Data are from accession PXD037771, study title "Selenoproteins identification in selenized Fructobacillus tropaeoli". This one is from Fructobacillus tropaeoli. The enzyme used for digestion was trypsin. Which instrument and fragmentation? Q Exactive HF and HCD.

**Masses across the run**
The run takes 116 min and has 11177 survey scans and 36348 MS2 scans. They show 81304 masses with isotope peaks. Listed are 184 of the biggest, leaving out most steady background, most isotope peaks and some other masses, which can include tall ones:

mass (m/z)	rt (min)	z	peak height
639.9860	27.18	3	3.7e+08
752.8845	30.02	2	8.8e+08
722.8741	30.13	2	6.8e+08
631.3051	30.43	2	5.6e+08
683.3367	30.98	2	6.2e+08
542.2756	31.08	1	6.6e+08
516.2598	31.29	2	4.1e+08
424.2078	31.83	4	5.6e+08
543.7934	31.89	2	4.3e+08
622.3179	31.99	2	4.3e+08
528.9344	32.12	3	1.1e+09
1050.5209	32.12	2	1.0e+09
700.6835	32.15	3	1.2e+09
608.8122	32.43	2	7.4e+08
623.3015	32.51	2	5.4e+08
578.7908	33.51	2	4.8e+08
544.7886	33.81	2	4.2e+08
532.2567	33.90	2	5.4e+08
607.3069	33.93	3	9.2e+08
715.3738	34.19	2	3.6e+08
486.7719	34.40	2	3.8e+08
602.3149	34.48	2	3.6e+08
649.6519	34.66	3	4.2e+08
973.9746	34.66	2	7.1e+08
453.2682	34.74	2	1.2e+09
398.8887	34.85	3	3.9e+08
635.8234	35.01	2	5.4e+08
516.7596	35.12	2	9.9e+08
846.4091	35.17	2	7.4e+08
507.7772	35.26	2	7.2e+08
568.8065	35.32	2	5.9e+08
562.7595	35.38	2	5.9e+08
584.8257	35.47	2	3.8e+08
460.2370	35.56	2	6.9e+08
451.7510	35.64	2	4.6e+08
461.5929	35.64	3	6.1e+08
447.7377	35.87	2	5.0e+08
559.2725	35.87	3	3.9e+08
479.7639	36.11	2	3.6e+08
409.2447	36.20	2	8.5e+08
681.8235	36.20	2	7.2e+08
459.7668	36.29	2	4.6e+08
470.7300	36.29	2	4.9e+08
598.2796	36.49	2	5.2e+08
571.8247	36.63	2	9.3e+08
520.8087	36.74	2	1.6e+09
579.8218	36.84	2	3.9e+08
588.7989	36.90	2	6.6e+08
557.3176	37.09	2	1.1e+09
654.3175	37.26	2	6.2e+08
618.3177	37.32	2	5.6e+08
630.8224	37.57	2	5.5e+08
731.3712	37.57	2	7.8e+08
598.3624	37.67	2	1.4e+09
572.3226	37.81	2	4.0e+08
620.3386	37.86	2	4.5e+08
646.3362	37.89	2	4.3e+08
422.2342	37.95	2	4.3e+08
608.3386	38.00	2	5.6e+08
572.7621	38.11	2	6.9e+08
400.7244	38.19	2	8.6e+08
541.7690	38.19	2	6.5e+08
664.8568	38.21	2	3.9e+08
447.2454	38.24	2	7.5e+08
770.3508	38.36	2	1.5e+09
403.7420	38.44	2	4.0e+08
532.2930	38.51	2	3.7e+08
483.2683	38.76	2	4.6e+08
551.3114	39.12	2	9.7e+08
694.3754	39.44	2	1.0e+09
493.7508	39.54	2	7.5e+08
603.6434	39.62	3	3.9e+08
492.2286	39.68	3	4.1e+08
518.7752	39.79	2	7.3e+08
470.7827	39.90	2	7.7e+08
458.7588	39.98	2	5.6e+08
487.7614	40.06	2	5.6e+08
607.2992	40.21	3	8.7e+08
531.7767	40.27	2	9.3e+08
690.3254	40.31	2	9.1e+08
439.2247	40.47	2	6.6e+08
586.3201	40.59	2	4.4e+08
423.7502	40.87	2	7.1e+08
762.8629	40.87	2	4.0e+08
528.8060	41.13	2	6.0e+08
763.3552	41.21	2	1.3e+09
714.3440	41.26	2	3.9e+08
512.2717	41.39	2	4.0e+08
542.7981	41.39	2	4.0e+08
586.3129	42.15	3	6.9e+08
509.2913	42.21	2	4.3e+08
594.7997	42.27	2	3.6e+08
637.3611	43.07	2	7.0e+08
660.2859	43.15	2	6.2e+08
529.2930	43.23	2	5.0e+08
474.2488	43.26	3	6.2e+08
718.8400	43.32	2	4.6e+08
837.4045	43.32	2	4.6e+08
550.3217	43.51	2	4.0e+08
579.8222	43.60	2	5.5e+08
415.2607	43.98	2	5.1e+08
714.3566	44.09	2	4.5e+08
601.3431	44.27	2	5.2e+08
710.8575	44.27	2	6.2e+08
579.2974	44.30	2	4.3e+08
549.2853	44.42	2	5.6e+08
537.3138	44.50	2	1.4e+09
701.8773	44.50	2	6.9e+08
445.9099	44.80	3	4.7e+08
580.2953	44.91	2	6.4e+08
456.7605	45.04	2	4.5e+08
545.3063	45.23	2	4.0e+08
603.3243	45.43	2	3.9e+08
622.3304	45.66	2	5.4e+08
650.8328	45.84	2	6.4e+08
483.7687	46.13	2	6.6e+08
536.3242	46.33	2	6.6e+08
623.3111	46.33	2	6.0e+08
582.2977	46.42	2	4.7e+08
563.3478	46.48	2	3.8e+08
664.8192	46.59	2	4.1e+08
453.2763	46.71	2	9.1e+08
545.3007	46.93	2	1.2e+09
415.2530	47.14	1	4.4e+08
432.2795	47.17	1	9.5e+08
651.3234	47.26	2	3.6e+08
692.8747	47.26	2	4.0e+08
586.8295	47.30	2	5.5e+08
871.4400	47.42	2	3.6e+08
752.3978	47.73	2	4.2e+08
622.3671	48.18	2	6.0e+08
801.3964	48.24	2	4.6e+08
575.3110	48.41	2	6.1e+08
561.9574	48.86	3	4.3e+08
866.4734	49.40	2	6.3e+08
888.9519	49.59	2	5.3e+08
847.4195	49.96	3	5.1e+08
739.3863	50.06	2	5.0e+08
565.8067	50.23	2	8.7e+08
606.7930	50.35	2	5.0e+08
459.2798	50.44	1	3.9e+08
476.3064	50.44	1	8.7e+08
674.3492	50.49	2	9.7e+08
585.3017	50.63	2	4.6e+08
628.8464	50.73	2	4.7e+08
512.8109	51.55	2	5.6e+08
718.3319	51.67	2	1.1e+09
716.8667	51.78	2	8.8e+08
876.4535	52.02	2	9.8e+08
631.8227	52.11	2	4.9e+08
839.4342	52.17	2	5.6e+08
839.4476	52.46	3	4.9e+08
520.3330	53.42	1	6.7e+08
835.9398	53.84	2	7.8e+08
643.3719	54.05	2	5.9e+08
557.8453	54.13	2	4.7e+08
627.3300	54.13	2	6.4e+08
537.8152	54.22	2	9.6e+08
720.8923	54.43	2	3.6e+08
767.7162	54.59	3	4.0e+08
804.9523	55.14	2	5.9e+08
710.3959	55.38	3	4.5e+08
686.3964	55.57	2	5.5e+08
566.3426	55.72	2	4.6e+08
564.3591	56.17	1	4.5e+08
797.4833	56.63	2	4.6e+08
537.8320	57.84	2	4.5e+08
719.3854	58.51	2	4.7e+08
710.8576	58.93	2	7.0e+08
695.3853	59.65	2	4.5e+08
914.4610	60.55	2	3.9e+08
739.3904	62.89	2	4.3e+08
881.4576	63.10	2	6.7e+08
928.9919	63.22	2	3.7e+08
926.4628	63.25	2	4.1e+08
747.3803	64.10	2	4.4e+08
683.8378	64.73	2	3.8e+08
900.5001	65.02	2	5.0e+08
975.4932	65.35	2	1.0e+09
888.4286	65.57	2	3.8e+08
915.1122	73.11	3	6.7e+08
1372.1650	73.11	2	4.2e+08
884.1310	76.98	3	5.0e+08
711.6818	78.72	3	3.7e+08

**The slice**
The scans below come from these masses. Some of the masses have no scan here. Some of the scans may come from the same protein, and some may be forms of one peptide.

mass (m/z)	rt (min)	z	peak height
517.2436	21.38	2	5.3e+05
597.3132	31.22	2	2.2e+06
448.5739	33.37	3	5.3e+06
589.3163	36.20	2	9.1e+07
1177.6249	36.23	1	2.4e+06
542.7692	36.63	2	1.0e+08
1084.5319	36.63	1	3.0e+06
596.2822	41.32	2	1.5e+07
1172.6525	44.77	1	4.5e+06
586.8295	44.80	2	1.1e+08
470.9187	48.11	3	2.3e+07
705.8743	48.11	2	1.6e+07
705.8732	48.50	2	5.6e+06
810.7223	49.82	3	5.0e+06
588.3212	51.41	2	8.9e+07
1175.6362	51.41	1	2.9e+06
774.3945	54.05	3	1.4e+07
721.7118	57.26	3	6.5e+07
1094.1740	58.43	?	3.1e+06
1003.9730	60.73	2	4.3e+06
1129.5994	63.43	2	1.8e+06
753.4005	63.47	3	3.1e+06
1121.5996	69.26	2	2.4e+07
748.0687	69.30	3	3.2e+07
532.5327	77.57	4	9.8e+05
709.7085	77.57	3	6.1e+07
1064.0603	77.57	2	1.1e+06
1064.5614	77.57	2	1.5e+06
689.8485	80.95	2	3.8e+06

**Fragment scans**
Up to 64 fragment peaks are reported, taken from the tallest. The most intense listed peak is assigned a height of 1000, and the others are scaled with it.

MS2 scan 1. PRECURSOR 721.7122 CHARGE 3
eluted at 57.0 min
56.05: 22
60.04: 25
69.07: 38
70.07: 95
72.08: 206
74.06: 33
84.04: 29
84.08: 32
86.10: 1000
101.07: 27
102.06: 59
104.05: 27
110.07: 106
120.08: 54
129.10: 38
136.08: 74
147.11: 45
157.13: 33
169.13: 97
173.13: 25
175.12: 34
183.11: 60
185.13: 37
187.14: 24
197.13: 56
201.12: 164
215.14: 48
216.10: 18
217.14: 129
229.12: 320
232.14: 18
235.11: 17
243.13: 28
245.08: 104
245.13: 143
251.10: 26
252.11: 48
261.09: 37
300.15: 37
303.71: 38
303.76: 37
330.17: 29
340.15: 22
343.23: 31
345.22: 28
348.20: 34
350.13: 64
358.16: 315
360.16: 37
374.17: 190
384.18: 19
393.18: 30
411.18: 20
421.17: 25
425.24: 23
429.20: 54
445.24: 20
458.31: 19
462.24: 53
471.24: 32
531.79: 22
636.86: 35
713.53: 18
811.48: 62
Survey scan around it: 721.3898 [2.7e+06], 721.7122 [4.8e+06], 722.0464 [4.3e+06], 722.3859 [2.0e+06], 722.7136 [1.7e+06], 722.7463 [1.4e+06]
Possible sequences:
#1 IDELADYAPLHNPANALGIR | very likely
Protein: Acetate kinase (ackA, A0A3F3GYV1)
Labelled peaks: 70.07 (imm P), 84.04 (imm E-H2O), 86.10 (imm L/I), 102.06 (imm E), 110.07 (imm H), 136.08 (imm Y), 157.13 (int LA-CO), 175.12 (y1), 185.13 (int LA), 201.12 (a2), 215.14 (int EL-CO), 229.12 (b2), 235.11 (int YA), 243.13 (int EL), 245.08 (int DE), 252.11 (int HN), 300.15 (int LAD), 330.17 (a3), 340.15 (b3-H2O), 345.22 (y3), 348.20 (int PLH), 350.13 (int ADY), 358.16 (b3), 421.17 (int ADYA), 429.20 (int DELA), 445.24 (int YAPL), 458.31 (y4), 462.24 (int PLHN), 471.24 (b4), 531.79 (y10^2+), 636.86 (y12^2+), 811.48 (y8)

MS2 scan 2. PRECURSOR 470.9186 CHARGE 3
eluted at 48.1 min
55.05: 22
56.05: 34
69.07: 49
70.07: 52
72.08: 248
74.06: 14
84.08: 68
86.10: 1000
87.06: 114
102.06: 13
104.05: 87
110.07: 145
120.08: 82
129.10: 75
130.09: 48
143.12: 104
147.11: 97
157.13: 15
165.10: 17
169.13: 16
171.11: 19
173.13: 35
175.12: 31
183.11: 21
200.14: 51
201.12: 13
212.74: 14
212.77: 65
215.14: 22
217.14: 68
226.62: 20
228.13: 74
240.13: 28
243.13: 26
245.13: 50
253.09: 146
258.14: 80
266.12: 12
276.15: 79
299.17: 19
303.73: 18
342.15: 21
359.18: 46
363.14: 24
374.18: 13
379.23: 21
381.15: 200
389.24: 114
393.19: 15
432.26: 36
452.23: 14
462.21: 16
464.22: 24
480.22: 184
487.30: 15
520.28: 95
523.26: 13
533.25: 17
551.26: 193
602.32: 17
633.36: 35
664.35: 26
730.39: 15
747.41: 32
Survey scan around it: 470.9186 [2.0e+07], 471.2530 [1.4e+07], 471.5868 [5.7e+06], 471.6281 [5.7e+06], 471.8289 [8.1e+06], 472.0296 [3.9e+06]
Possible sequences:
#1 DHQVAINLMLEK | near certain
Protein: Acetate kinase (ackA, A0A3F3GYV1)
Labelled peaks: 72.08 (imm V), 74.06 (y1^2+), 84.08 (imm K-NH3), 86.10 (imm L/I), 87.06 (imm N), 102.06 (imm E), 104.05 (imm M), 110.07 (imm H), 129.10 (y1-H2O), 130.09 (y1-NH3), 143.12 (int VA-CO), 147.11 (y1), 171.11 (int VA), 200.14 (int QV-CO), 215.14 (int LE-CO), 217.14 (int LM-CO), 228.13 (int QV), 243.13 (int LE), 245.13 (int LM), 253.09 (b2), 258.14 (y2-H2O), 266.12 (int HQ), 276.15 (y2), 299.17 (int QVA), 359.18 (int NLM), 363.14 (b3-H2O), 374.18 (int MLE), 381.15 (b3), 389.24 (y3), 462.21 (b4-H2O), 480.22 (b4), 520.28 (y4), 523.26 (a5), 533.25 (b5-H2O), 551.26 (b5), 633.36 (y5), 664.35 (b6), 747.41 (y6)

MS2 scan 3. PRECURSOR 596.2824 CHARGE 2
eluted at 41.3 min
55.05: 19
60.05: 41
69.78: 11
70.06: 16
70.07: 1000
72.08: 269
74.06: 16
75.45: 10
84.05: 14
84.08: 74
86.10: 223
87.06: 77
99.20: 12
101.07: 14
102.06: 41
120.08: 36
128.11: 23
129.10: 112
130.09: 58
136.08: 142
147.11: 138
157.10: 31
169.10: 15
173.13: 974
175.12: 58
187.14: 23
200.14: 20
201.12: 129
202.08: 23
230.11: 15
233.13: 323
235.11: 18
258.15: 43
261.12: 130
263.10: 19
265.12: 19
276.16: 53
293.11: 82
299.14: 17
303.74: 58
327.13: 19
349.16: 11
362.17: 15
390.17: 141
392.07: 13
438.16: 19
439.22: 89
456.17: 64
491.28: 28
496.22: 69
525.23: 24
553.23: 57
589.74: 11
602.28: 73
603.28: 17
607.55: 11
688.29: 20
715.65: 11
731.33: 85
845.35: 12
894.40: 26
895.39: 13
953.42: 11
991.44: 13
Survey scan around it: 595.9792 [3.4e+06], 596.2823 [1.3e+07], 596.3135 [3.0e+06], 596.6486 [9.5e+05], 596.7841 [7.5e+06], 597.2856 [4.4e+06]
Possible sequences:
#1 SLPYEYYEK | near certain
Protein: Acetate kinase (ackA, A0A3F3GYV1)
Labelled peaks: 60.05 (a1), 70.07 (imm P), 84.05 (imm E-H2O), 84.08 (imm K-NH3), 86.10 (imm L/I), 102.06 (imm E), 129.10 (y1-H2O), 130.09 (y1-NH3), 136.08 (imm Y), 147.11 (y1), 173.13 (a2), 201.12 (b2), 233.13 (int PY-CO), 258.15 (y2-H2O), 261.12 (int PY), 265.12 (int YE-CO), 276.16 (y2), 293.11 (int YE), 299.14 (int YY-CO), 327.13 (int YY), 390.17 (int PYE), 438.16 (int YEY-H2O), 439.22 (y3), 456.17 (int YEY), 496.22 (y7^2+), 553.23 (int PYEY), 602.28 (y4), 731.33 (y5), 894.40 (y6), 991.44 (y7)

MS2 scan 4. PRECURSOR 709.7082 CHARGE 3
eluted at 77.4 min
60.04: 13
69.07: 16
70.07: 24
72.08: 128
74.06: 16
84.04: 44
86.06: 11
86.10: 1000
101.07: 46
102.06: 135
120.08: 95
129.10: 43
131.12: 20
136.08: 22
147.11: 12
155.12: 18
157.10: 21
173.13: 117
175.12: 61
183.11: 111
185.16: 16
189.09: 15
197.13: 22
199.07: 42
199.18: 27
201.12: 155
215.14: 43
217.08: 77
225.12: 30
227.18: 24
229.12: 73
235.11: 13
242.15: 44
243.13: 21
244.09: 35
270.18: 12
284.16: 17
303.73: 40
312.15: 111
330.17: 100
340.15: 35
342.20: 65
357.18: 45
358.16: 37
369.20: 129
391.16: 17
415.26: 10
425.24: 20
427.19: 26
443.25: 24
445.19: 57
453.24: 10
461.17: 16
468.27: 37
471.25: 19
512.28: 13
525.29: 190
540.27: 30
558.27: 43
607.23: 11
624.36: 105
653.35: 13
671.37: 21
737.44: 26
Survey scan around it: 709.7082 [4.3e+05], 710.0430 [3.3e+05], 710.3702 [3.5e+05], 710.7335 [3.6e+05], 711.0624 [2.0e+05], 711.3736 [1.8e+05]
Possible sequences:
#1 LSELDIIQDFSEIVGVGHR | near certain
Protein: Acetate kinase (ackA, A0A3F3GYV1)
Labelled peaks: 60.04 (imm S), 72.08 (imm V), 84.04 (imm E-H2O), 86.10 (imm L/I), 101.07 (imm Q), 102.06 (imm E), 120.08 (imm F), 129.10 (int VG-CO), 157.10 (int VG), 173.13 (a2), 175.12 (y1), 183.11 (b2-H2O), 189.09 (int SE-CO), 199.07 (int SE-H2O), 199.18 (int II-CO), 201.12 (b2), 215.14 (int EL-CO), 217.08 (int SE), 225.12 (int EL-H2O), 227.18 (int II), 229.12 (int LD), 235.11 (int FS), 242.15 (int IQ), 243.13 (int EL), 244.09 (int QD), 270.18 (int IVG), 312.15 (b3-H2O), 330.17 (b3), 340.15 (int ELD-H2O), 342.20 (int LDI), 357.18 (int IQD), 358.16 (int ELD), 369.20 (y3), 391.16 (int QDF), 415.26 (a4), 425.24 (b4-H2O), 443.25 (b4), 445.19 (int SELD), 468.27 (y4), 471.25 (int ELDI), 525.29 (y5), 540.27 (b5-H2O), 558.27 (b5), 624.36 (y6), 653.35 (b6-H2O), 671.37 (b6), 737.44 (y7)

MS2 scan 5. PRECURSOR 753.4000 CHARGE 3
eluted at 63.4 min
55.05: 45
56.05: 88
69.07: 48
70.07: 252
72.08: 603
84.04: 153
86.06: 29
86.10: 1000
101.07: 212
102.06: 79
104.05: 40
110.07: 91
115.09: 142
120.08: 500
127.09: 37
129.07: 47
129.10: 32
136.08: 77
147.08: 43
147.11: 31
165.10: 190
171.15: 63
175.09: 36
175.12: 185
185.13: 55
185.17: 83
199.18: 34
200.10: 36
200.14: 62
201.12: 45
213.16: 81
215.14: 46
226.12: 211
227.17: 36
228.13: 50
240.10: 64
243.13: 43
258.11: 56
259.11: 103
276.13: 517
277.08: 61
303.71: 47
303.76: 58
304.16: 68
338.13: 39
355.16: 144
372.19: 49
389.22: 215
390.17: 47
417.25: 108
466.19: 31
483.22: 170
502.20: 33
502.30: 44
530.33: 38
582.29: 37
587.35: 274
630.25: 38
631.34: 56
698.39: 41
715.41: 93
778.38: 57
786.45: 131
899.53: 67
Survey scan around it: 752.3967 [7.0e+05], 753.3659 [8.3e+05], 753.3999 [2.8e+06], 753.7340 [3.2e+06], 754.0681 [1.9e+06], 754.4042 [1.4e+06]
Possible sequences:
#1 FQLLEM[Oxidation]PQEQVIAQGLIER | near certain
Protein: Acetate kinase (ackA, A0A3F3GYV1)
Labelled peaks: 70.07 (imm P), 72.08 (imm V), 84.04 (imm E-H2O), 86.10 (imm L/I), 101.07 (imm Q), 102.06 (imm E), 104.05 (imm M), 120.08 (imm F), 175.12 (y1), 185.13 (int IA), 185.17 (int VI-CO), 199.18 (int LL-CO), 200.10 (int AQ), 200.14 (int QV-CO), 213.16 (int VI), 215.14 (int LE-CO), 226.12 (int PQ), 227.17 (int LL), 228.13 (int QV), 240.10 (int QE-H2O), 243.13 (int LE), 258.11 (int QE), 259.11 (b2-NH3), 276.13 (b2), 277.08 (int EM[Oxidation]), 304.16 (y2), 355.16 (int PQE), 372.19 (b3-NH3), 389.22 (b3), 390.17 (int LEM[Oxidation]), 417.25 (y3), 483.22 (int PQEQ), 502.30 (b4), 530.33 (y4), 582.29 (int PQEQV), 587.35 (y5), 631.34 (b5), 698.39 (y6-NH3), 715.41 (y6), 778.38 (b6), 786.45 (y7), 899.53 (y8)

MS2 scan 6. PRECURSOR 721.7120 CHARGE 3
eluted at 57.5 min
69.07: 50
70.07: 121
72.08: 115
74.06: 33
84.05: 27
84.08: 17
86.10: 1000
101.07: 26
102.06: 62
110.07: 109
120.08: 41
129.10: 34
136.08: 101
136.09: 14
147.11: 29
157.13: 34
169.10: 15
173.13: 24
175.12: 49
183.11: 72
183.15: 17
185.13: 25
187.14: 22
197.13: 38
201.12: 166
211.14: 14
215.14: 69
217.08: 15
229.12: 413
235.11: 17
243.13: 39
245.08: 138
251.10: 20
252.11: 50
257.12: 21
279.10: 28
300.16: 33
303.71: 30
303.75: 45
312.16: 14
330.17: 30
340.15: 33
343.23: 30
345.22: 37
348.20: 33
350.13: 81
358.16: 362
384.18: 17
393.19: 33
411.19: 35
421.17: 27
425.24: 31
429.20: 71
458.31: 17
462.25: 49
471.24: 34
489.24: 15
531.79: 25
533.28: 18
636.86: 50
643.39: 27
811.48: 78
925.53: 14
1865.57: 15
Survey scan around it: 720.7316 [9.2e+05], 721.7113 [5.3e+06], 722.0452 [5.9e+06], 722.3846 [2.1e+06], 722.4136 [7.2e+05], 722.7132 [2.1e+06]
Same precursor as scan 1 and at about the same time. Recurring here: scan 1's b3, b4, y1, y3, y4, y8, y10^2+ and y12^2+.
Possible sequences:
#1 IDELADYAPLHNPANALGIR | near certain
Protein: Acetate kinase (ackA, A0A3F3GYV1)
Labelled peaks: 70.07 (imm P), 84.05 (imm E-H2O), 86.10 (imm L/I), 102.06 (imm E), 110.07 (imm H), 136.08 (imm Y), 157.13 (int LA-CO), 169.10 (int AP), 175.12 (y1), 183.15 (int PL-CO), 185.13 (int LA), 201.12 (a2), 211.14 (int PL), 215.14 (int EL-CO), 217.08 (int DE-CO), 229.12 (b2), 235.11 (int YA), 243.13 (int EL), 245.08 (int DE), 251.10 (int DY-CO), 252.11 (int HN), 257.12 (int ANA), 279.10 (int DY), 300.16 (int LAD), 330.17 (a3), 340.15 (b3-H2O), 345.22 (y3), 348.20 (int PLH), 350.13 (int ADY), 358.16 (b3), 421.17 (int ADYA), 429.20 (int DELA), 458.31 (y4), 462.25 (int PLHN), 471.24 (b4), 531.79 (y10^2+), 636.86 (y12^2+), 643.39 (y6), 811.48 (y8), 925.53 (y9)

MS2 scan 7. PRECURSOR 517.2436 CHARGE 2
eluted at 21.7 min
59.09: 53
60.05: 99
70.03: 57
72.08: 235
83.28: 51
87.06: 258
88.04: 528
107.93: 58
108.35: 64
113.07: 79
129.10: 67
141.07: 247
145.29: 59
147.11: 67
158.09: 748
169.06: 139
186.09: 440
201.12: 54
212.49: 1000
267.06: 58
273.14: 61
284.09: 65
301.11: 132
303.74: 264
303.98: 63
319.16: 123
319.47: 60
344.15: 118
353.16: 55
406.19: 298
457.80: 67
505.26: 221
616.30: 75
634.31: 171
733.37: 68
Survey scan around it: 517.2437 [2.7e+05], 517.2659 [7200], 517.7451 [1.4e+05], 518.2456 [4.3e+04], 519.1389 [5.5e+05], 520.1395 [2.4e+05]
Possible sequences:
#1 NADVEVSGDK | near certain
Protein: Acetate kinase (ackA, A0A3F3GYV1)
Labelled peaks: 60.05 (imm S), 72.08 (imm V), 87.06 (a1), 88.04 (imm D), 129.10 (y1-H2O), 147.11 (y1), 158.09 (a2), 169.06 (b2-NH3), 186.09 (b2), 284.09 (b3-NH3), 301.11 (b3), 319.16 (y3), 344.15 (int DVE), 406.19 (y4), 505.26 (y5), 616.30 (y6-H2O), 634.31 (y6), 733.37 (y7)

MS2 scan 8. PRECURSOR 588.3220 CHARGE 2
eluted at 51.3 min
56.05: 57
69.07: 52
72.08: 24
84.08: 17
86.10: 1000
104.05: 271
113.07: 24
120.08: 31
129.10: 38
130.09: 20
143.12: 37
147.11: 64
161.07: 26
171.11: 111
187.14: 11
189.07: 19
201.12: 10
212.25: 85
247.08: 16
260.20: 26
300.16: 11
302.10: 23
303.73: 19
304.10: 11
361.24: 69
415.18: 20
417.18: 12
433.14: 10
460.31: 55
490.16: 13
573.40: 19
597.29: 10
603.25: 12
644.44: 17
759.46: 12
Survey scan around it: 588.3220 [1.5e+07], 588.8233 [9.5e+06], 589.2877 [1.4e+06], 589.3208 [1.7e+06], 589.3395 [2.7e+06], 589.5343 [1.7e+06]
Possible sequences:
#1 IGMDDAIVTIK | near certain
Protein: Acetate kinase (ackA, A0A3F3GYV1)
Labelled peaks: 72.08 (imm V), 84.08 (imm K-NH3), 86.10 (imm L/I), 104.05 (imm M), 129.10 (y1-H2O), 130.09 (y1-NH3), 143.12 (a2), 147.11 (y1), 161.07 (int GM-CO), 171.11 (b2), 189.07 (int GM), 201.12 (int VT), 247.08 (int MD), 260.20 (y2), 300.16 (int DAI), 302.10 (int DDA), 304.10 (int GMD), 361.24 (y3), 415.18 (int DDAI), 417.18 (b4), 433.14 (int MDDA), 460.31 (y4), 573.40 (y5), 603.25 (b6), 644.44 (y6), 759.46 (y7)

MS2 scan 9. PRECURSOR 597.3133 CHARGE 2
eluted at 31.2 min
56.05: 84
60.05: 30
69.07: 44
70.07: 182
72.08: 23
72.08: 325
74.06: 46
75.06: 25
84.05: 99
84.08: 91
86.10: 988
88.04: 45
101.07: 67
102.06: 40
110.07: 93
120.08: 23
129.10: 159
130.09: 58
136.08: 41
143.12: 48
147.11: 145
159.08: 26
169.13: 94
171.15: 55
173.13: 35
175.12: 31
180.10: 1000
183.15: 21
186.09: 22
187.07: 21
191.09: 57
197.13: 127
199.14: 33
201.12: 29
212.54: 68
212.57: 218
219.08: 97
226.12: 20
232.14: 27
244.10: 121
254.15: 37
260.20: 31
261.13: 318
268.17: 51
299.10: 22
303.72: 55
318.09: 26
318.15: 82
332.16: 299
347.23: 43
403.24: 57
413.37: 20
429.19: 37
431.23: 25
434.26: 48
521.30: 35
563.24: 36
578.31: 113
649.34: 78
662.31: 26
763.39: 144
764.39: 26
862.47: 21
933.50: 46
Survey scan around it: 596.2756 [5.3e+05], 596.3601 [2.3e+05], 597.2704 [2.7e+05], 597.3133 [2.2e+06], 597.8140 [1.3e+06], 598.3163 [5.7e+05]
Possible sequences:
#1 IM[Oxidation]AVNAGSSSLK | near certain
Protein: Acetate kinase (ackA, A0A3F3GYV1)
Labelled peaks: 60.05 (imm S), 72.08 (imm V), 84.08 (imm K-NH3), 86.10 (imm L/I), 129.10 (y1-H2O), 130.09 (y1-NH3), 147.11 (y1), 173.13 (int SL-CO), 186.09 (int NA), 191.09 (int M[Oxidation]A-CO), 197.13 (b2-CH4SO), 201.12 (int SL), 219.08 (int M[Oxidation]A), 260.20 (y2), 261.13 (b2), 268.17 (b3-CH4SO), 318.15 (int M[Oxidation]AV), 332.16 (b3), 347.23 (y3), 403.24 (a4), 431.23 (b4), 434.26 (y4), 521.30 (y5), 578.31 (y6), 649.34 (y7), 763.39 (y8), 862.47 (y9), 933.50 (y10)

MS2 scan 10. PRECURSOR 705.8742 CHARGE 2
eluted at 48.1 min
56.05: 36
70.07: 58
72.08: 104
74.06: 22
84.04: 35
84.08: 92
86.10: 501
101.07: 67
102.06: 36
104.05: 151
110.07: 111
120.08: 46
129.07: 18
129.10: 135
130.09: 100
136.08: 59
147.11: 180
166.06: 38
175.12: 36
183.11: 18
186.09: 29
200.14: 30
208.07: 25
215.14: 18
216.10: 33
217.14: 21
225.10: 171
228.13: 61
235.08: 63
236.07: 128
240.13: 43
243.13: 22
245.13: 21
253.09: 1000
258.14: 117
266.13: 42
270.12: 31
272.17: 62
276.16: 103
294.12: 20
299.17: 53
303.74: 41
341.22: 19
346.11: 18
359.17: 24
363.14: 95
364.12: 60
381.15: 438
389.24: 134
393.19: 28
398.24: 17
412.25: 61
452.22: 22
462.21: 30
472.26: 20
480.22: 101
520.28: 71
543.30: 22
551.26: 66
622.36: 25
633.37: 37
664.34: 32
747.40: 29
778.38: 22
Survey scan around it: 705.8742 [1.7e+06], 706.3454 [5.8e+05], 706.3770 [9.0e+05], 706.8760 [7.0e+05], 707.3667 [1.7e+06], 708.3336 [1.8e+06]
The same neutral mass as scan 2, at another charge and at about the same time. Shared peaks include scan 2's b5, b6, y1, y2, y3, y4, y5 and y6.
Possible sequences:
#1 DHQVAINLMLEK | near certain
Protein: Acetate kinase (ackA, A0A3F3GYV1)
Labelled peaks: 72.08 (imm V), 84.04 (imm E-H2O), 84.08 (imm K-NH3), 86.10 (imm L/I), 101.07 (imm Q), 102.06 (imm E), 104.05 (imm M), 110.07 (imm H), 129.10 (y1-H2O), 130.09 (y1-NH3), 147.11 (y1), 200.14 (int QV-CO), 215.14 (int LE-CO), 217.14 (int LM-CO), 225.10 (a2), 228.13 (int QV), 235.08 (b2-H2O), 243.13 (int LE), 245.13 (int LM), 253.09 (b2), 258.14 (y2-H2O), 266.13 (int HQ), 276.16 (y2), 299.17 (int QVA), 341.22 (int INL), 359.17 (int NLM), 363.14 (b3-H2O), 364.12 (b3-NH3), 381.15 (b3), 389.24 (y3), 398.24 (int VAIN), 412.25 (int QVAI), 452.22 (a4), 462.21 (b4-H2O), 472.26 (int INLM), 480.22 (b4), 520.28 (y4), 551.26 (b5), 633.37 (y5), 664.34 (b6), 747.40 (y6), 778.38 (b7)

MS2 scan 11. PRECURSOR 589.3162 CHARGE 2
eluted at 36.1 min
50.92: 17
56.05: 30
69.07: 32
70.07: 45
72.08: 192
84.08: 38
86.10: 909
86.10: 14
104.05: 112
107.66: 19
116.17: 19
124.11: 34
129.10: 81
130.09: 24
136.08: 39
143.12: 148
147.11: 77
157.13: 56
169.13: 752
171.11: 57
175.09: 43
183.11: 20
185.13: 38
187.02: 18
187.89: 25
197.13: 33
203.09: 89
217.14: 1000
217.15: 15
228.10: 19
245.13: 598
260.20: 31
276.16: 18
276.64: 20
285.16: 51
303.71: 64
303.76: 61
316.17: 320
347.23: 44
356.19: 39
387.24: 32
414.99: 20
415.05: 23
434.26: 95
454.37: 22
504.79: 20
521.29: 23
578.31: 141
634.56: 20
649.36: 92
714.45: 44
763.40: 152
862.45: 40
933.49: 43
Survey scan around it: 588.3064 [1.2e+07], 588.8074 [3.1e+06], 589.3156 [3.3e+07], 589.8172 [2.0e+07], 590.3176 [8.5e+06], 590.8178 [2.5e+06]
Against scan 9, the neutral mass is about 15.99 Da lighter. Recurring here: scan 9's y3, y4, y5, y6, y7, y8, y9 and y10. Shifted by that mass: that scan's b2 to 245.13, b3 to 316.17.
Possible sequences:
#1 IMAVNAGSSSLK | near certain
Protein: Acetate kinase (ackA, A0A3F3GYV1)
Labelled peaks: 72.08 (imm V), 84.08 (imm K-NH3), 86.10 (imm L/I), 104.05 (imm M), 129.10 (y1-H2O), 130.09 (y1-NH3), 143.12 (int AV-CO), 147.11 (y1), 171.11 (int AV), 175.09 (int MA-CO), 203.09 (int MA), 217.14 (a2), 245.13 (b2), 260.20 (y2), 285.16 (int AVN), 316.17 (b3), 347.23 (y3), 356.19 (int AVNA), 434.26 (y4), 521.29 (y5), 578.31 (y6), 649.36 (y7), 763.40 (y8), 862.45 (y9), 933.49 (y10)

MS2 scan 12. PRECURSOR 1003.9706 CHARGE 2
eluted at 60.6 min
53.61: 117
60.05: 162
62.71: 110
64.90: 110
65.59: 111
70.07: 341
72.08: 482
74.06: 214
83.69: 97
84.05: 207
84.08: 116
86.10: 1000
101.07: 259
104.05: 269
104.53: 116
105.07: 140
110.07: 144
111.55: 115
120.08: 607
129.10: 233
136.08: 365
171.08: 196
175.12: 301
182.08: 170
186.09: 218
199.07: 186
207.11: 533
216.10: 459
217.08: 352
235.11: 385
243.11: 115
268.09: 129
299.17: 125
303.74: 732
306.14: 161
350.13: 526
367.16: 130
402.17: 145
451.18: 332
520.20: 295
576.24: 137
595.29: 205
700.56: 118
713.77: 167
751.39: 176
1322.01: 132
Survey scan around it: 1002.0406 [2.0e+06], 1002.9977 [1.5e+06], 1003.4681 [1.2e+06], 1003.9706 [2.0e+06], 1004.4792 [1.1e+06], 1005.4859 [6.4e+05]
Possible sequences:
#1 SFDTSMGFTPLAGVTM[Oxidation]ATR at M+1 | likely
Protein: Acetate kinase (ackA, A0A3F3GYV1), if the peptide is right
Labelled peaks: 60.05 (a1), 70.07 (imm P), 72.08 (imm V), 74.06 (imm T), 86.10 (imm L/I), 104.05 (imm M), 120.08 (imm F), 175.12 (y1), 199.07 (int DT-H2O), 207.11 (a2), 217.08 (int DT), 235.11 (b2), 306.14 (int GFT), 350.13 (b3), 451.18 (b4), 520.20 (b5-H2O), 595.29 (y5)

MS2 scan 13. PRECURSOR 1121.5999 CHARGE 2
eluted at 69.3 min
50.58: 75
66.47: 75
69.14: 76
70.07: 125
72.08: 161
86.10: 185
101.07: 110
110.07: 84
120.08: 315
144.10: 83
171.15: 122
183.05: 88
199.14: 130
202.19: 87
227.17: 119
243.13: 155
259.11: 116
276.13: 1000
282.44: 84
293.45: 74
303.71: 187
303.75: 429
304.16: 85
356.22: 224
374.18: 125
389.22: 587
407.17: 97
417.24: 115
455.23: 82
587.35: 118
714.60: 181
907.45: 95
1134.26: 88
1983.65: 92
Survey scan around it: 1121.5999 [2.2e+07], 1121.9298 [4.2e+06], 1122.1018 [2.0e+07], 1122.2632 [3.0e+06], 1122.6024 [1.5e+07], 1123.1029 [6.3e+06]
Relative to scan 5, the neutral mass is about 15.99 Da lighter. Recurring here: that scan's b2, b3, y2, y3 and y5.
Possible sequences:
#1 FQLLEMPQEQVIAQGLIER | very likely
Protein: Acetate kinase (ackA, A0A3F3GYV1)
Labelled peaks: 70.07 (imm P), 72.08 (imm V), 86.10 (imm L/I), 101.07 (imm Q), 120.08 (imm F), 227.17 (int LL), 243.13 (int LE), 259.11 (b2-NH3), 276.13 (b2), 304.16 (y2), 356.22 (int LLE), 374.18 (int LEM), 389.22 (b3), 417.24 (y3), 587.35 (y5)

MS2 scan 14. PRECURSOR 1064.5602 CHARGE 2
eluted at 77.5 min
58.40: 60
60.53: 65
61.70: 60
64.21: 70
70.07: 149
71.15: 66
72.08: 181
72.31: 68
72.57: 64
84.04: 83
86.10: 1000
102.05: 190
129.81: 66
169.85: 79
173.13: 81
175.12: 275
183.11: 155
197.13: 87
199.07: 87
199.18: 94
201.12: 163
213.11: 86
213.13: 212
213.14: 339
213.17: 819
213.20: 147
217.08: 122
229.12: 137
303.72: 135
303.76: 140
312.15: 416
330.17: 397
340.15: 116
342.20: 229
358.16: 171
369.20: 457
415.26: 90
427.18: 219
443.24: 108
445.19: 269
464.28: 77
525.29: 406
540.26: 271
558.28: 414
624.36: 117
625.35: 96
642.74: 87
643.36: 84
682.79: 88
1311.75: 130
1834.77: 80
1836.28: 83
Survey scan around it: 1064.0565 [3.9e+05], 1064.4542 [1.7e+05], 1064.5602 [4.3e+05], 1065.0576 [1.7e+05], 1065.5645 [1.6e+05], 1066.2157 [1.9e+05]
Possible sequences:
#1 LSELDIIQDFSEIVGVGHR at M+1 | very likely
Protein: Acetate kinase (ackA, A0A3F3GYV1)
Labelled peaks: 72.08 (imm V), 84.04 (imm E-H2O), 86.10 (imm L/I), 102.05 (imm E), 173.13 (a2), 175.12 (y1), 183.11 (b2-H2O), 199.07 (int SE-H2O), 201.12 (b2), 217.08 (int SE), 229.12 (int LD), 312.15 (b3-H2O), 330.17 (b3), 340.15 (int ELD-H2O), 342.20 (int LDI), 358.16 (int ELD), 369.20 (y3), 443.24 (b4), 445.19 (int SELD), 525.29 (y5), 540.26 (b5-H2O), 558.28 (b5), 624.36 (y6)

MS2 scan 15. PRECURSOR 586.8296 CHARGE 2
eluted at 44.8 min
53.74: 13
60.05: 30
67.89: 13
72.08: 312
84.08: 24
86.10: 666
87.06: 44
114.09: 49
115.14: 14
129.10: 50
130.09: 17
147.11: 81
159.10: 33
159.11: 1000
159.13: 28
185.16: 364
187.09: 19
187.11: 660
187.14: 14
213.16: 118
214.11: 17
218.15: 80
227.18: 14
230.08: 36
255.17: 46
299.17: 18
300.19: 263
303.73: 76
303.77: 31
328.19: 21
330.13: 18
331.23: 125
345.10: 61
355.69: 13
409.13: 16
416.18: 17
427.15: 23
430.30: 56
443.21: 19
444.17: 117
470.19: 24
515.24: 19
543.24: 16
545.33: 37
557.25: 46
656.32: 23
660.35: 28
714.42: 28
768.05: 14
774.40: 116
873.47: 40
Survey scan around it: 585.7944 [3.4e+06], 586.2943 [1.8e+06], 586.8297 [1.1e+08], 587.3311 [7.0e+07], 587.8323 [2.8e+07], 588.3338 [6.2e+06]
Possible sequences:
#1 SVLVNDDVLAK | near certain
Protein: Acetate kinase (ackA, A0A3F3GYV1)
Labelled peaks: 60.05 (a1), 72.08 (imm V), 84.08 (imm K-NH3), 86.10 (imm L/I), 87.06 (imm N), 129.10 (y1-H2O), 130.09 (y1-NH3), 147.11 (y1), 159.11 (a2), 185.16 (int VL-CO), 187.11 (b2), 213.16 (int VL), 218.15 (y2), 230.08 (int ND), 300.19 (b3), 328.19 (int DVL), 330.13 (int DDV), 331.23 (y3), 345.10 (int NDD), 430.30 (y4), 443.21 (int DDVL), 444.17 (int VNDD), 545.33 (y5), 660.35 (y6), 774.40 (y7), 873.47 (y8)

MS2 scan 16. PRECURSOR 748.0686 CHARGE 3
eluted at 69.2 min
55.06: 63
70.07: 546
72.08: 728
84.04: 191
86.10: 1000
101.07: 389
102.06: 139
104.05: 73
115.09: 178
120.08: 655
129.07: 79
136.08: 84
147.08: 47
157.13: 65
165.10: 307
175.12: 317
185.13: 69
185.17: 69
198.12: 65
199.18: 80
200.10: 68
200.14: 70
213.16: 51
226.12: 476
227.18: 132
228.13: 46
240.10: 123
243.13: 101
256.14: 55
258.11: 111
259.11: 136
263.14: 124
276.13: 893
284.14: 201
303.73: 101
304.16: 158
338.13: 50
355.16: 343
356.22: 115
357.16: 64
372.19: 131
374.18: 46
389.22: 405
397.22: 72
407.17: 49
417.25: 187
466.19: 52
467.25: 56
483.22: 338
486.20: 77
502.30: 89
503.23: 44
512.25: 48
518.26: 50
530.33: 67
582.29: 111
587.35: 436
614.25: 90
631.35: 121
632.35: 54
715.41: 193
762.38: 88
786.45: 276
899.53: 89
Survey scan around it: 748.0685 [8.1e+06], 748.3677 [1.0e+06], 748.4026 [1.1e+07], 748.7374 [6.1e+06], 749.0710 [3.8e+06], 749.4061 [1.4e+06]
Same neutral mass as scan 13, in a different charge state and at about the same time. The peaks in common include that scan's b2, b3, y2, y3 and y5.
Possible sequences:
#1 FQLLEMPQEQVIAQGLIER | near certain
Protein: Acetate kinase (ackA, A0A3F3GYV1)
Labelled peaks: 70.07 (imm P), 72.08 (imm V), 84.04 (imm E-H2O), 86.10 (imm L/I), 101.07 (imm Q), 102.06 (imm E), 104.05 (imm M), 120.08 (imm F), 157.13 (int IA-CO), 175.12 (y1), 185.13 (int IA), 185.17 (int VI-CO), 198.12 (int PQ-CO), 199.18 (int LL-CO), 200.10 (int AQ), 200.14 (int QV-CO), 213.16 (int VI), 226.12 (int PQ), 227.18 (int LL), 228.13 (int QV), 240.10 (int QE-H2O), 243.13 (int LE), 258.11 (int QE), 259.11 (b2-NH3), 276.13 (b2), 304.16 (y2), 355.16 (int PQE), 356.22 (int LLE), 372.19 (b3-NH3), 389.22 (b3), 417.25 (y3), 483.22 (int PQEQ), 486.20 (int EMPQ), 502.30 (b4), 530.33 (y4), 582.29 (int PQEQV), 587.35 (y5), 631.35 (b5), 715.41 (y6), 762.38 (b6), 786.45 (y7), 899.53 (y8)

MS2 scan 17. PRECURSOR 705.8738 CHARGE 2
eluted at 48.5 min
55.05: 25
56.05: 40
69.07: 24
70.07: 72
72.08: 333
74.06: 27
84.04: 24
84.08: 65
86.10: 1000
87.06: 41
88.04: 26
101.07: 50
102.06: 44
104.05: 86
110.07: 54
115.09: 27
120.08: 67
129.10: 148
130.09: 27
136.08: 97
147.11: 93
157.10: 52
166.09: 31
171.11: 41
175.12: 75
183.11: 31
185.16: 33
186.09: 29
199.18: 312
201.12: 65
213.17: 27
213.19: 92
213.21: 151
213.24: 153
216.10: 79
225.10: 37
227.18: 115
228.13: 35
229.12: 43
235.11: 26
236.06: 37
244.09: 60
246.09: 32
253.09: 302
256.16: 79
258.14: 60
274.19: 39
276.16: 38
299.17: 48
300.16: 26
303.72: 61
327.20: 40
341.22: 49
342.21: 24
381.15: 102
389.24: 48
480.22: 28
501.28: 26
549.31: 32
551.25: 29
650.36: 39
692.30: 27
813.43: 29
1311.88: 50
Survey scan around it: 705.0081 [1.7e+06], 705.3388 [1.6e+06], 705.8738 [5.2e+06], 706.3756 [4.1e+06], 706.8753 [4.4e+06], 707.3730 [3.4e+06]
Same precursor as scan 10 and at about the same time. Shared peaks include scan 10's b2, b3, b4, b5, y1, y2 and y3.
Possible sequences:
#1 DHQVAINLMLEK | near certain
Protein: Acetate kinase (ackA, A0A3F3GYV1)
Labelled peaks: 72.08 (imm V), 84.04 (imm E-H2O), 84.08 (imm K-NH3), 86.10 (imm L/I), 87.06 (imm N), 88.04 (a1), 101.07 (imm Q), 102.06 (imm E), 104.05 (imm M), 110.07 (imm H), 129.10 (y1-H2O), 130.09 (y1-NH3), 147.11 (y1), 171.11 (int VA), 225.10 (a2), 228.13 (int QV), 253.09 (b2), 258.14 (y2-H2O), 276.16 (y2), 299.17 (int QVA), 341.22 (int INL), 381.15 (b3), 389.24 (y3), 480.22 (b4), 551.25 (b5)

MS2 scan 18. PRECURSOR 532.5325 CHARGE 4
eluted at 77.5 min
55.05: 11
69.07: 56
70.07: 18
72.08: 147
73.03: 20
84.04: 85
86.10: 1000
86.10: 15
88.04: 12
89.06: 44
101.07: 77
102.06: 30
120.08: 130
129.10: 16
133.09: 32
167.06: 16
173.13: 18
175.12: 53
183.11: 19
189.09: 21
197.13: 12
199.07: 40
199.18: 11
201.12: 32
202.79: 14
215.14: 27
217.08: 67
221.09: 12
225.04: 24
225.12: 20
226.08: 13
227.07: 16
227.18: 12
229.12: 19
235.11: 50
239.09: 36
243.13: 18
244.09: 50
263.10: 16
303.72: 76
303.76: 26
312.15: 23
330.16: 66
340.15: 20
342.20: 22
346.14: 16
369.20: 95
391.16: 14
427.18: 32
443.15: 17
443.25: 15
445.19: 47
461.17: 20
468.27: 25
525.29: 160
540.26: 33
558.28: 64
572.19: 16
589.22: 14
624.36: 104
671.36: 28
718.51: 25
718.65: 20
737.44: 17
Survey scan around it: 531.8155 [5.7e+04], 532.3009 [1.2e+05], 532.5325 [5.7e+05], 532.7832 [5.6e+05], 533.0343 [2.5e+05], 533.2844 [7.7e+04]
The same neutral mass as scan 4, at another charge and at about the same time. Recurring here: that scan's b5, b6, y1, y3, y4, y5, y6 and y7.
Possible sequences:
#1 LSELDIIQDFSEIVGVGHR | near certain
Protein: Acetate kinase (ackA, A0A3F3GYV1)
Labelled peaks: 72.08 (imm V), 84.04 (imm E-H2O), 86.10 (imm L/I), 88.04 (imm D), 101.07 (imm Q), 102.06 (imm E), 120.08 (imm F), 173.13 (a2), 175.12 (y1), 183.11 (b2-H2O), 189.09 (int SE-CO), 199.07 (int SE-H2O), 199.18 (int II-CO), 201.12 (b2), 215.14 (int EL-CO), 217.08 (int SE), 225.12 (int EL-H2O), 227.18 (int II), 229.12 (int LD), 235.11 (int FS), 243.13 (int EL), 244.09 (int QD), 263.10 (int DF), 312.15 (b3-H2O), 330.16 (b3), 342.20 (int LDI), 369.20 (y3), 443.25 (b4), 445.19 (int SELD), 468.27 (y4), 525.29 (y5), 540.26 (b5-H2O), 558.28 (b5), 624.36 (y6), 671.36 (b6), 737.44 (y7)

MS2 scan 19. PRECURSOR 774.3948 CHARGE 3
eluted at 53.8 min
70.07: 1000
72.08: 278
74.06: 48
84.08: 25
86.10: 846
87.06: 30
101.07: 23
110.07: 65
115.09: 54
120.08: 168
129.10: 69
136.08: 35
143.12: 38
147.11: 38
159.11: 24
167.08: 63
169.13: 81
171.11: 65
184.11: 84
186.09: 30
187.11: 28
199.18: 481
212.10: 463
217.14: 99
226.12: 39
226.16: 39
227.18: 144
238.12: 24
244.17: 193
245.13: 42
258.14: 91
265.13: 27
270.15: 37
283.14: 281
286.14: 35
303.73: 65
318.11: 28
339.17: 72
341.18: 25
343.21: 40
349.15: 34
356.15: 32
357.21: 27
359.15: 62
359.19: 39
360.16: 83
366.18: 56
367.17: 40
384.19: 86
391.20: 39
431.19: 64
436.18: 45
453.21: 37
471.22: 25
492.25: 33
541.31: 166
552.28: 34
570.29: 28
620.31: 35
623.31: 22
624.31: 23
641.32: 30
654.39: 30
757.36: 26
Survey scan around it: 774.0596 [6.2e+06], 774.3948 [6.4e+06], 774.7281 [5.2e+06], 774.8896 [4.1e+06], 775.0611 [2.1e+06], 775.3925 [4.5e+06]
Possible sequences:
#1 LLPNATSVAVFDTSFHQTM[Oxidation]PK at M+1 | likely
Protein: Acetate kinase (ackA, A0A3F3GYV1), if the peptide is right
Labelled peaks: 70.07 (imm P), 72.08 (imm V), 74.06 (y1^2+), 84.08 (imm K-NH3), 86.10 (imm L/I), 87.06 (imm N), 101.07 (imm Q), 110.07 (imm H), 120.08 (imm F), 129.10 (y1-H2O), 143.12 (int VA-CO), 147.11 (y1), 159.11 (int SV-CO), 171.11 (int VA), 184.11 (int PN-CO), 186.09 (int NA), 187.11 (int SV), 199.18 (a2), 212.10 (int PN), 226.16 (y2-H2O), 227.18 (b2), 244.17 (y2), 258.14 (int SVA), 283.14 (int PNA), 357.21 (int SVAV), 359.19 (int ATSV), 384.19 (int PNAT), 391.20 (y3), 492.25 (y4), 570.29 (int PNATSV), 620.31 (y5), 757.36 (y6)

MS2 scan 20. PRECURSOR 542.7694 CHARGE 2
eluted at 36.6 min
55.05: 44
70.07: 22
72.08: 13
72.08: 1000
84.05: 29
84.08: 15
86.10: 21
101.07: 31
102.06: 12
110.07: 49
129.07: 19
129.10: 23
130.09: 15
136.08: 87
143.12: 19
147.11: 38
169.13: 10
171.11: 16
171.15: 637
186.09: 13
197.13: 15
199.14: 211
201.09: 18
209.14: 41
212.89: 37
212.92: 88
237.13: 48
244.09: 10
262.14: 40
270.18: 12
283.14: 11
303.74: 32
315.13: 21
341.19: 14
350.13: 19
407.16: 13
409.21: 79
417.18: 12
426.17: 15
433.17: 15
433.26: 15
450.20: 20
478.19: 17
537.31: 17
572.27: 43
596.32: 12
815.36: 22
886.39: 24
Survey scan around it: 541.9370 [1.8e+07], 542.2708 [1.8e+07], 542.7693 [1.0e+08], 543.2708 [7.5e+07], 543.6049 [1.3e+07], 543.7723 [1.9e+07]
Possible sequences:
#1 VVAGGEYFDK | near certain
Protein: Acetate kinase (ackA, A0A3F3GYV1)
Labelled peaks: 72.08 (imm V), 84.05 (imm E-H2O), 84.08 (imm K-NH3), 101.07 (int AG-CO), 102.06 (imm E), 129.07 (int AG), 129.10 (y1-H2O), 130.09 (y1-NH3), 136.08 (imm Y), 143.12 (int VA-CO), 147.11 (y1), 171.11 (int VA), 171.15 (a2), 186.09 (int AGG), 199.14 (b2), 244.09 (int GGE), 262.14 (y2), 270.18 (b3), 315.13 (int AGGE), 350.13 (int GEY), 407.16 (int GGEY), 409.21 (y3), 426.17 (int YFD), 572.27 (y4), 815.36 (y7), 886.39 (y8)

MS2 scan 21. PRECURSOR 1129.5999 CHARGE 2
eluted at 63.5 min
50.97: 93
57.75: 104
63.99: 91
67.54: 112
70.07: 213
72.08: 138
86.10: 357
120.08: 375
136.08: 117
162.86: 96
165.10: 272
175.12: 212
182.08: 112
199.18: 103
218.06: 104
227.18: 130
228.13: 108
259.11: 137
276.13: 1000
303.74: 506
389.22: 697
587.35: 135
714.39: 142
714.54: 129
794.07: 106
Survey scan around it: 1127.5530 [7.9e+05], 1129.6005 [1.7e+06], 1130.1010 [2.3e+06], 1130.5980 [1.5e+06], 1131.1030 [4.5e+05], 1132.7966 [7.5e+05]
The same neutral mass as scan 5, at another charge and at about the same time. The peaks in common include that scan's b2, b3, y1 and y5.
Possible sequences:
#1 FQLLEM[Oxidation]PQEQVIAQGLIER | toss-up
Protein: Acetate kinase (ackA, A0A3F3GYV1), if the peptide is right
Labelled peaks: 70.07 (imm P), 72.08 (imm V), 86.10 (imm L/I), 120.08 (imm F), 175.12 (y1), 199.18 (int LL-CO), 227.18 (int LL), 228.13 (int QV), 259.11 (b2-NH3), 276.13 (b2), 389.22 (b3), 587.35 (y5)

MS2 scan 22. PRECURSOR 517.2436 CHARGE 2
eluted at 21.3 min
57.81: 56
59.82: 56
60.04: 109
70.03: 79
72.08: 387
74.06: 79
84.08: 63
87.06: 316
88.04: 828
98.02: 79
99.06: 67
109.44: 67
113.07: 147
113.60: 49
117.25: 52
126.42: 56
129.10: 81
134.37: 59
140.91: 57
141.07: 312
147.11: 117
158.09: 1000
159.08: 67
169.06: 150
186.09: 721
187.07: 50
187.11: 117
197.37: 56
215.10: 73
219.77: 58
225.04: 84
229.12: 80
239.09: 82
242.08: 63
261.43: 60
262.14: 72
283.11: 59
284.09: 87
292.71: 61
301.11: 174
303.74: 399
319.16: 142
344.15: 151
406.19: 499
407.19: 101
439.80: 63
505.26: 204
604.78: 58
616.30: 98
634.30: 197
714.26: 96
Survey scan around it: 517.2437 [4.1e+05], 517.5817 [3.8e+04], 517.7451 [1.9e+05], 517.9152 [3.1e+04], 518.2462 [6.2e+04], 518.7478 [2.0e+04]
Same precursor as scan 7 and at about the same time. Shared peaks include scan 7's b2, b3, y1, y3, y4, y5 and y6.
Possible sequences:
#1 NADVEVSGDK | near certain
Protein: Acetate kinase (ackA, A0A3F3GYV1)
Labelled peaks: 60.04 (imm S), 72.08 (imm V), 84.08 (imm K-NH3), 87.06 (a1), 88.04 (imm D), 129.10 (y1-H2O), 147.11 (y1), 158.09 (a2), 159.08 (int AD-CO), 169.06 (b2-NH3), 186.09 (b2), 187.07 (int AD), 187.11 (int VS), 215.10 (int DV), 229.12 (int VE), 262.14 (y2), 283.11 (b3-H2O), 284.09 (b3-NH3), 301.11 (b3), 319.16 (y3), 344.15 (int DVE), 406.19 (y4), 505.26 (y5), 616.30 (y6-H2O), 634.30 (y6)

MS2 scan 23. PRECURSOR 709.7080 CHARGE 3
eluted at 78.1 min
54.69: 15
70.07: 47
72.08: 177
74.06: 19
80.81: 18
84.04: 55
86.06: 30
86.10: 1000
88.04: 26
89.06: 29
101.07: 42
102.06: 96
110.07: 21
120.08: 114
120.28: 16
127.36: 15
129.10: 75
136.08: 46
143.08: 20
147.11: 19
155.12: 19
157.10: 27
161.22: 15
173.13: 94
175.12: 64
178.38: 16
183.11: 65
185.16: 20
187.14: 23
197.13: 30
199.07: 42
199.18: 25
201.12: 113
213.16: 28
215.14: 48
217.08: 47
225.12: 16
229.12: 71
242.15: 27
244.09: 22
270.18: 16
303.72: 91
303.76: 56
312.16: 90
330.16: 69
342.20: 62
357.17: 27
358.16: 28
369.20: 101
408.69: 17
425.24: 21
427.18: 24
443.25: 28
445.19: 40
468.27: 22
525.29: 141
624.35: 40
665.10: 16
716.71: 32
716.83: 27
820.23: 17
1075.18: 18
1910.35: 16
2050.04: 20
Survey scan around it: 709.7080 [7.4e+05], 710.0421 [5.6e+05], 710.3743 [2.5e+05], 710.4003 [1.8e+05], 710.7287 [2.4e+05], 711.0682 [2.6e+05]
The same precursor as scan 4. Recurring here: that scan's b2, b3, b4, y1, y3, y4, y5 and y6.
Possible sequences:
#1 LSELDIIQDFSEIVGVGHR | very likely
Protein: Acetate kinase (ackA, A0A3F3GYV1)
Labelled peaks: 72.08 (imm V), 84.04 (imm E-H2O), 86.10 (imm L/I), 88.04 (imm D), 101.07 (imm Q), 102.06 (imm E), 110.07 (imm H), 120.08 (imm F), 129.10 (int VG-CO), 157.10 (int VG), 173.13 (a2), 175.12 (y1), 183.11 (b2-H2O), 185.16 (int IV-CO), 199.07 (int SE-H2O), 201.12 (b2), 213.16 (int IV), 217.08 (int SE), 229.12 (int LD), 242.15 (int IQ), 244.09 (int QD), 270.18 (int IVG), 312.16 (b3-H2O), 330.16 (b3), 342.20 (int LDI), 357.17 (int IQD), 358.16 (int ELD), 369.20 (y3), 425.24 (b4-H2O), 443.25 (b4), 445.19 (int SELD), 468.27 (y4), 525.29 (y5), 624.35 (y6)

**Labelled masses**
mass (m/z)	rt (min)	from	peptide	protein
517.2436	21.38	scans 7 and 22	NADVEVSGDK	ackA
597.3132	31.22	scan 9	IM[Oxidation]AVNAGSSSLK	ackA
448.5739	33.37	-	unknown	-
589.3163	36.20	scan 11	IMAVNAGSSSLK	ackA
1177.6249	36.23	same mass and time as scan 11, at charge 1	IMAVNAGSSSLK	ackA
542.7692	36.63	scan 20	VVAGGEYFDK	ackA
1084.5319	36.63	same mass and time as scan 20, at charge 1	VVAGGEYFDK	ackA
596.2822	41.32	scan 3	SLPYEYYEK	ackA
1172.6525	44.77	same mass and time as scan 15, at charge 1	SVLVNDDVLAK	ackA
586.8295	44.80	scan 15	SVLVNDDVLAK	ackA
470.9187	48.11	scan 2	DHQVAINLMLEK	ackA
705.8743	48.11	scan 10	DHQVAINLMLEK	ackA
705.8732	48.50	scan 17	DHQVAINLMLEK	ackA
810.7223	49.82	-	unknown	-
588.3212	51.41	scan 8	IGMDDAIVTIK	ackA
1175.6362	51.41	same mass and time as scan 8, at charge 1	IGMDDAIVTIK	ackA
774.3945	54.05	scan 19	LLPNATSVAVFDTSFHQTM[Oxidation]PK at M+1 (uncertain)	ackA, if the peptide is right
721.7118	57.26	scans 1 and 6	IDELADYAPLHNPANALGIR	ackA
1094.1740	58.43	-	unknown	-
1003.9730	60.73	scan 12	SFDTSMGFTPLAGVTM[Oxidation]ATR at M+1 (uncertain)	ackA, if the peptide is right
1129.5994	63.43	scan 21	FQLLEM[Oxidation]PQEQVIAQGLIER (uncertain)	ackA, if the peptide is right
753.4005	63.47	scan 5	FQLLEM[Oxidation]PQEQVIAQGLIER	ackA
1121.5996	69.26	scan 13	FQLLEMPQEQVIAQGLIER	ackA
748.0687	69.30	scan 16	FQLLEMPQEQVIAQGLIER	ackA
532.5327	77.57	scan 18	LSELDIIQDFSEIVGVGHR	ackA
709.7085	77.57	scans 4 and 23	LSELDIIQDFSEIVGVGHR	ackA
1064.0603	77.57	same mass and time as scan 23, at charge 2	LSELDIIQDFSEIVGVGHR	ackA
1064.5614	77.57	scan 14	LSELDIIQDFSEIVGVGHR at M+1	ackA
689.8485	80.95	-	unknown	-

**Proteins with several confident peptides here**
- Scans 1, 2, 3, 4, 5, 6, 7, 8, 9, 10, 11, 13, 14, 15, 16, 17, 18, 20, 22 and 23: 10 peptides of Acetate kinase (ackA, A0A3F3GYV1). These scans cover residues 4-45, 55-64, 75-146 and 177-185 of its 410 residues. Scans 12, 19 and 21 may belong here too.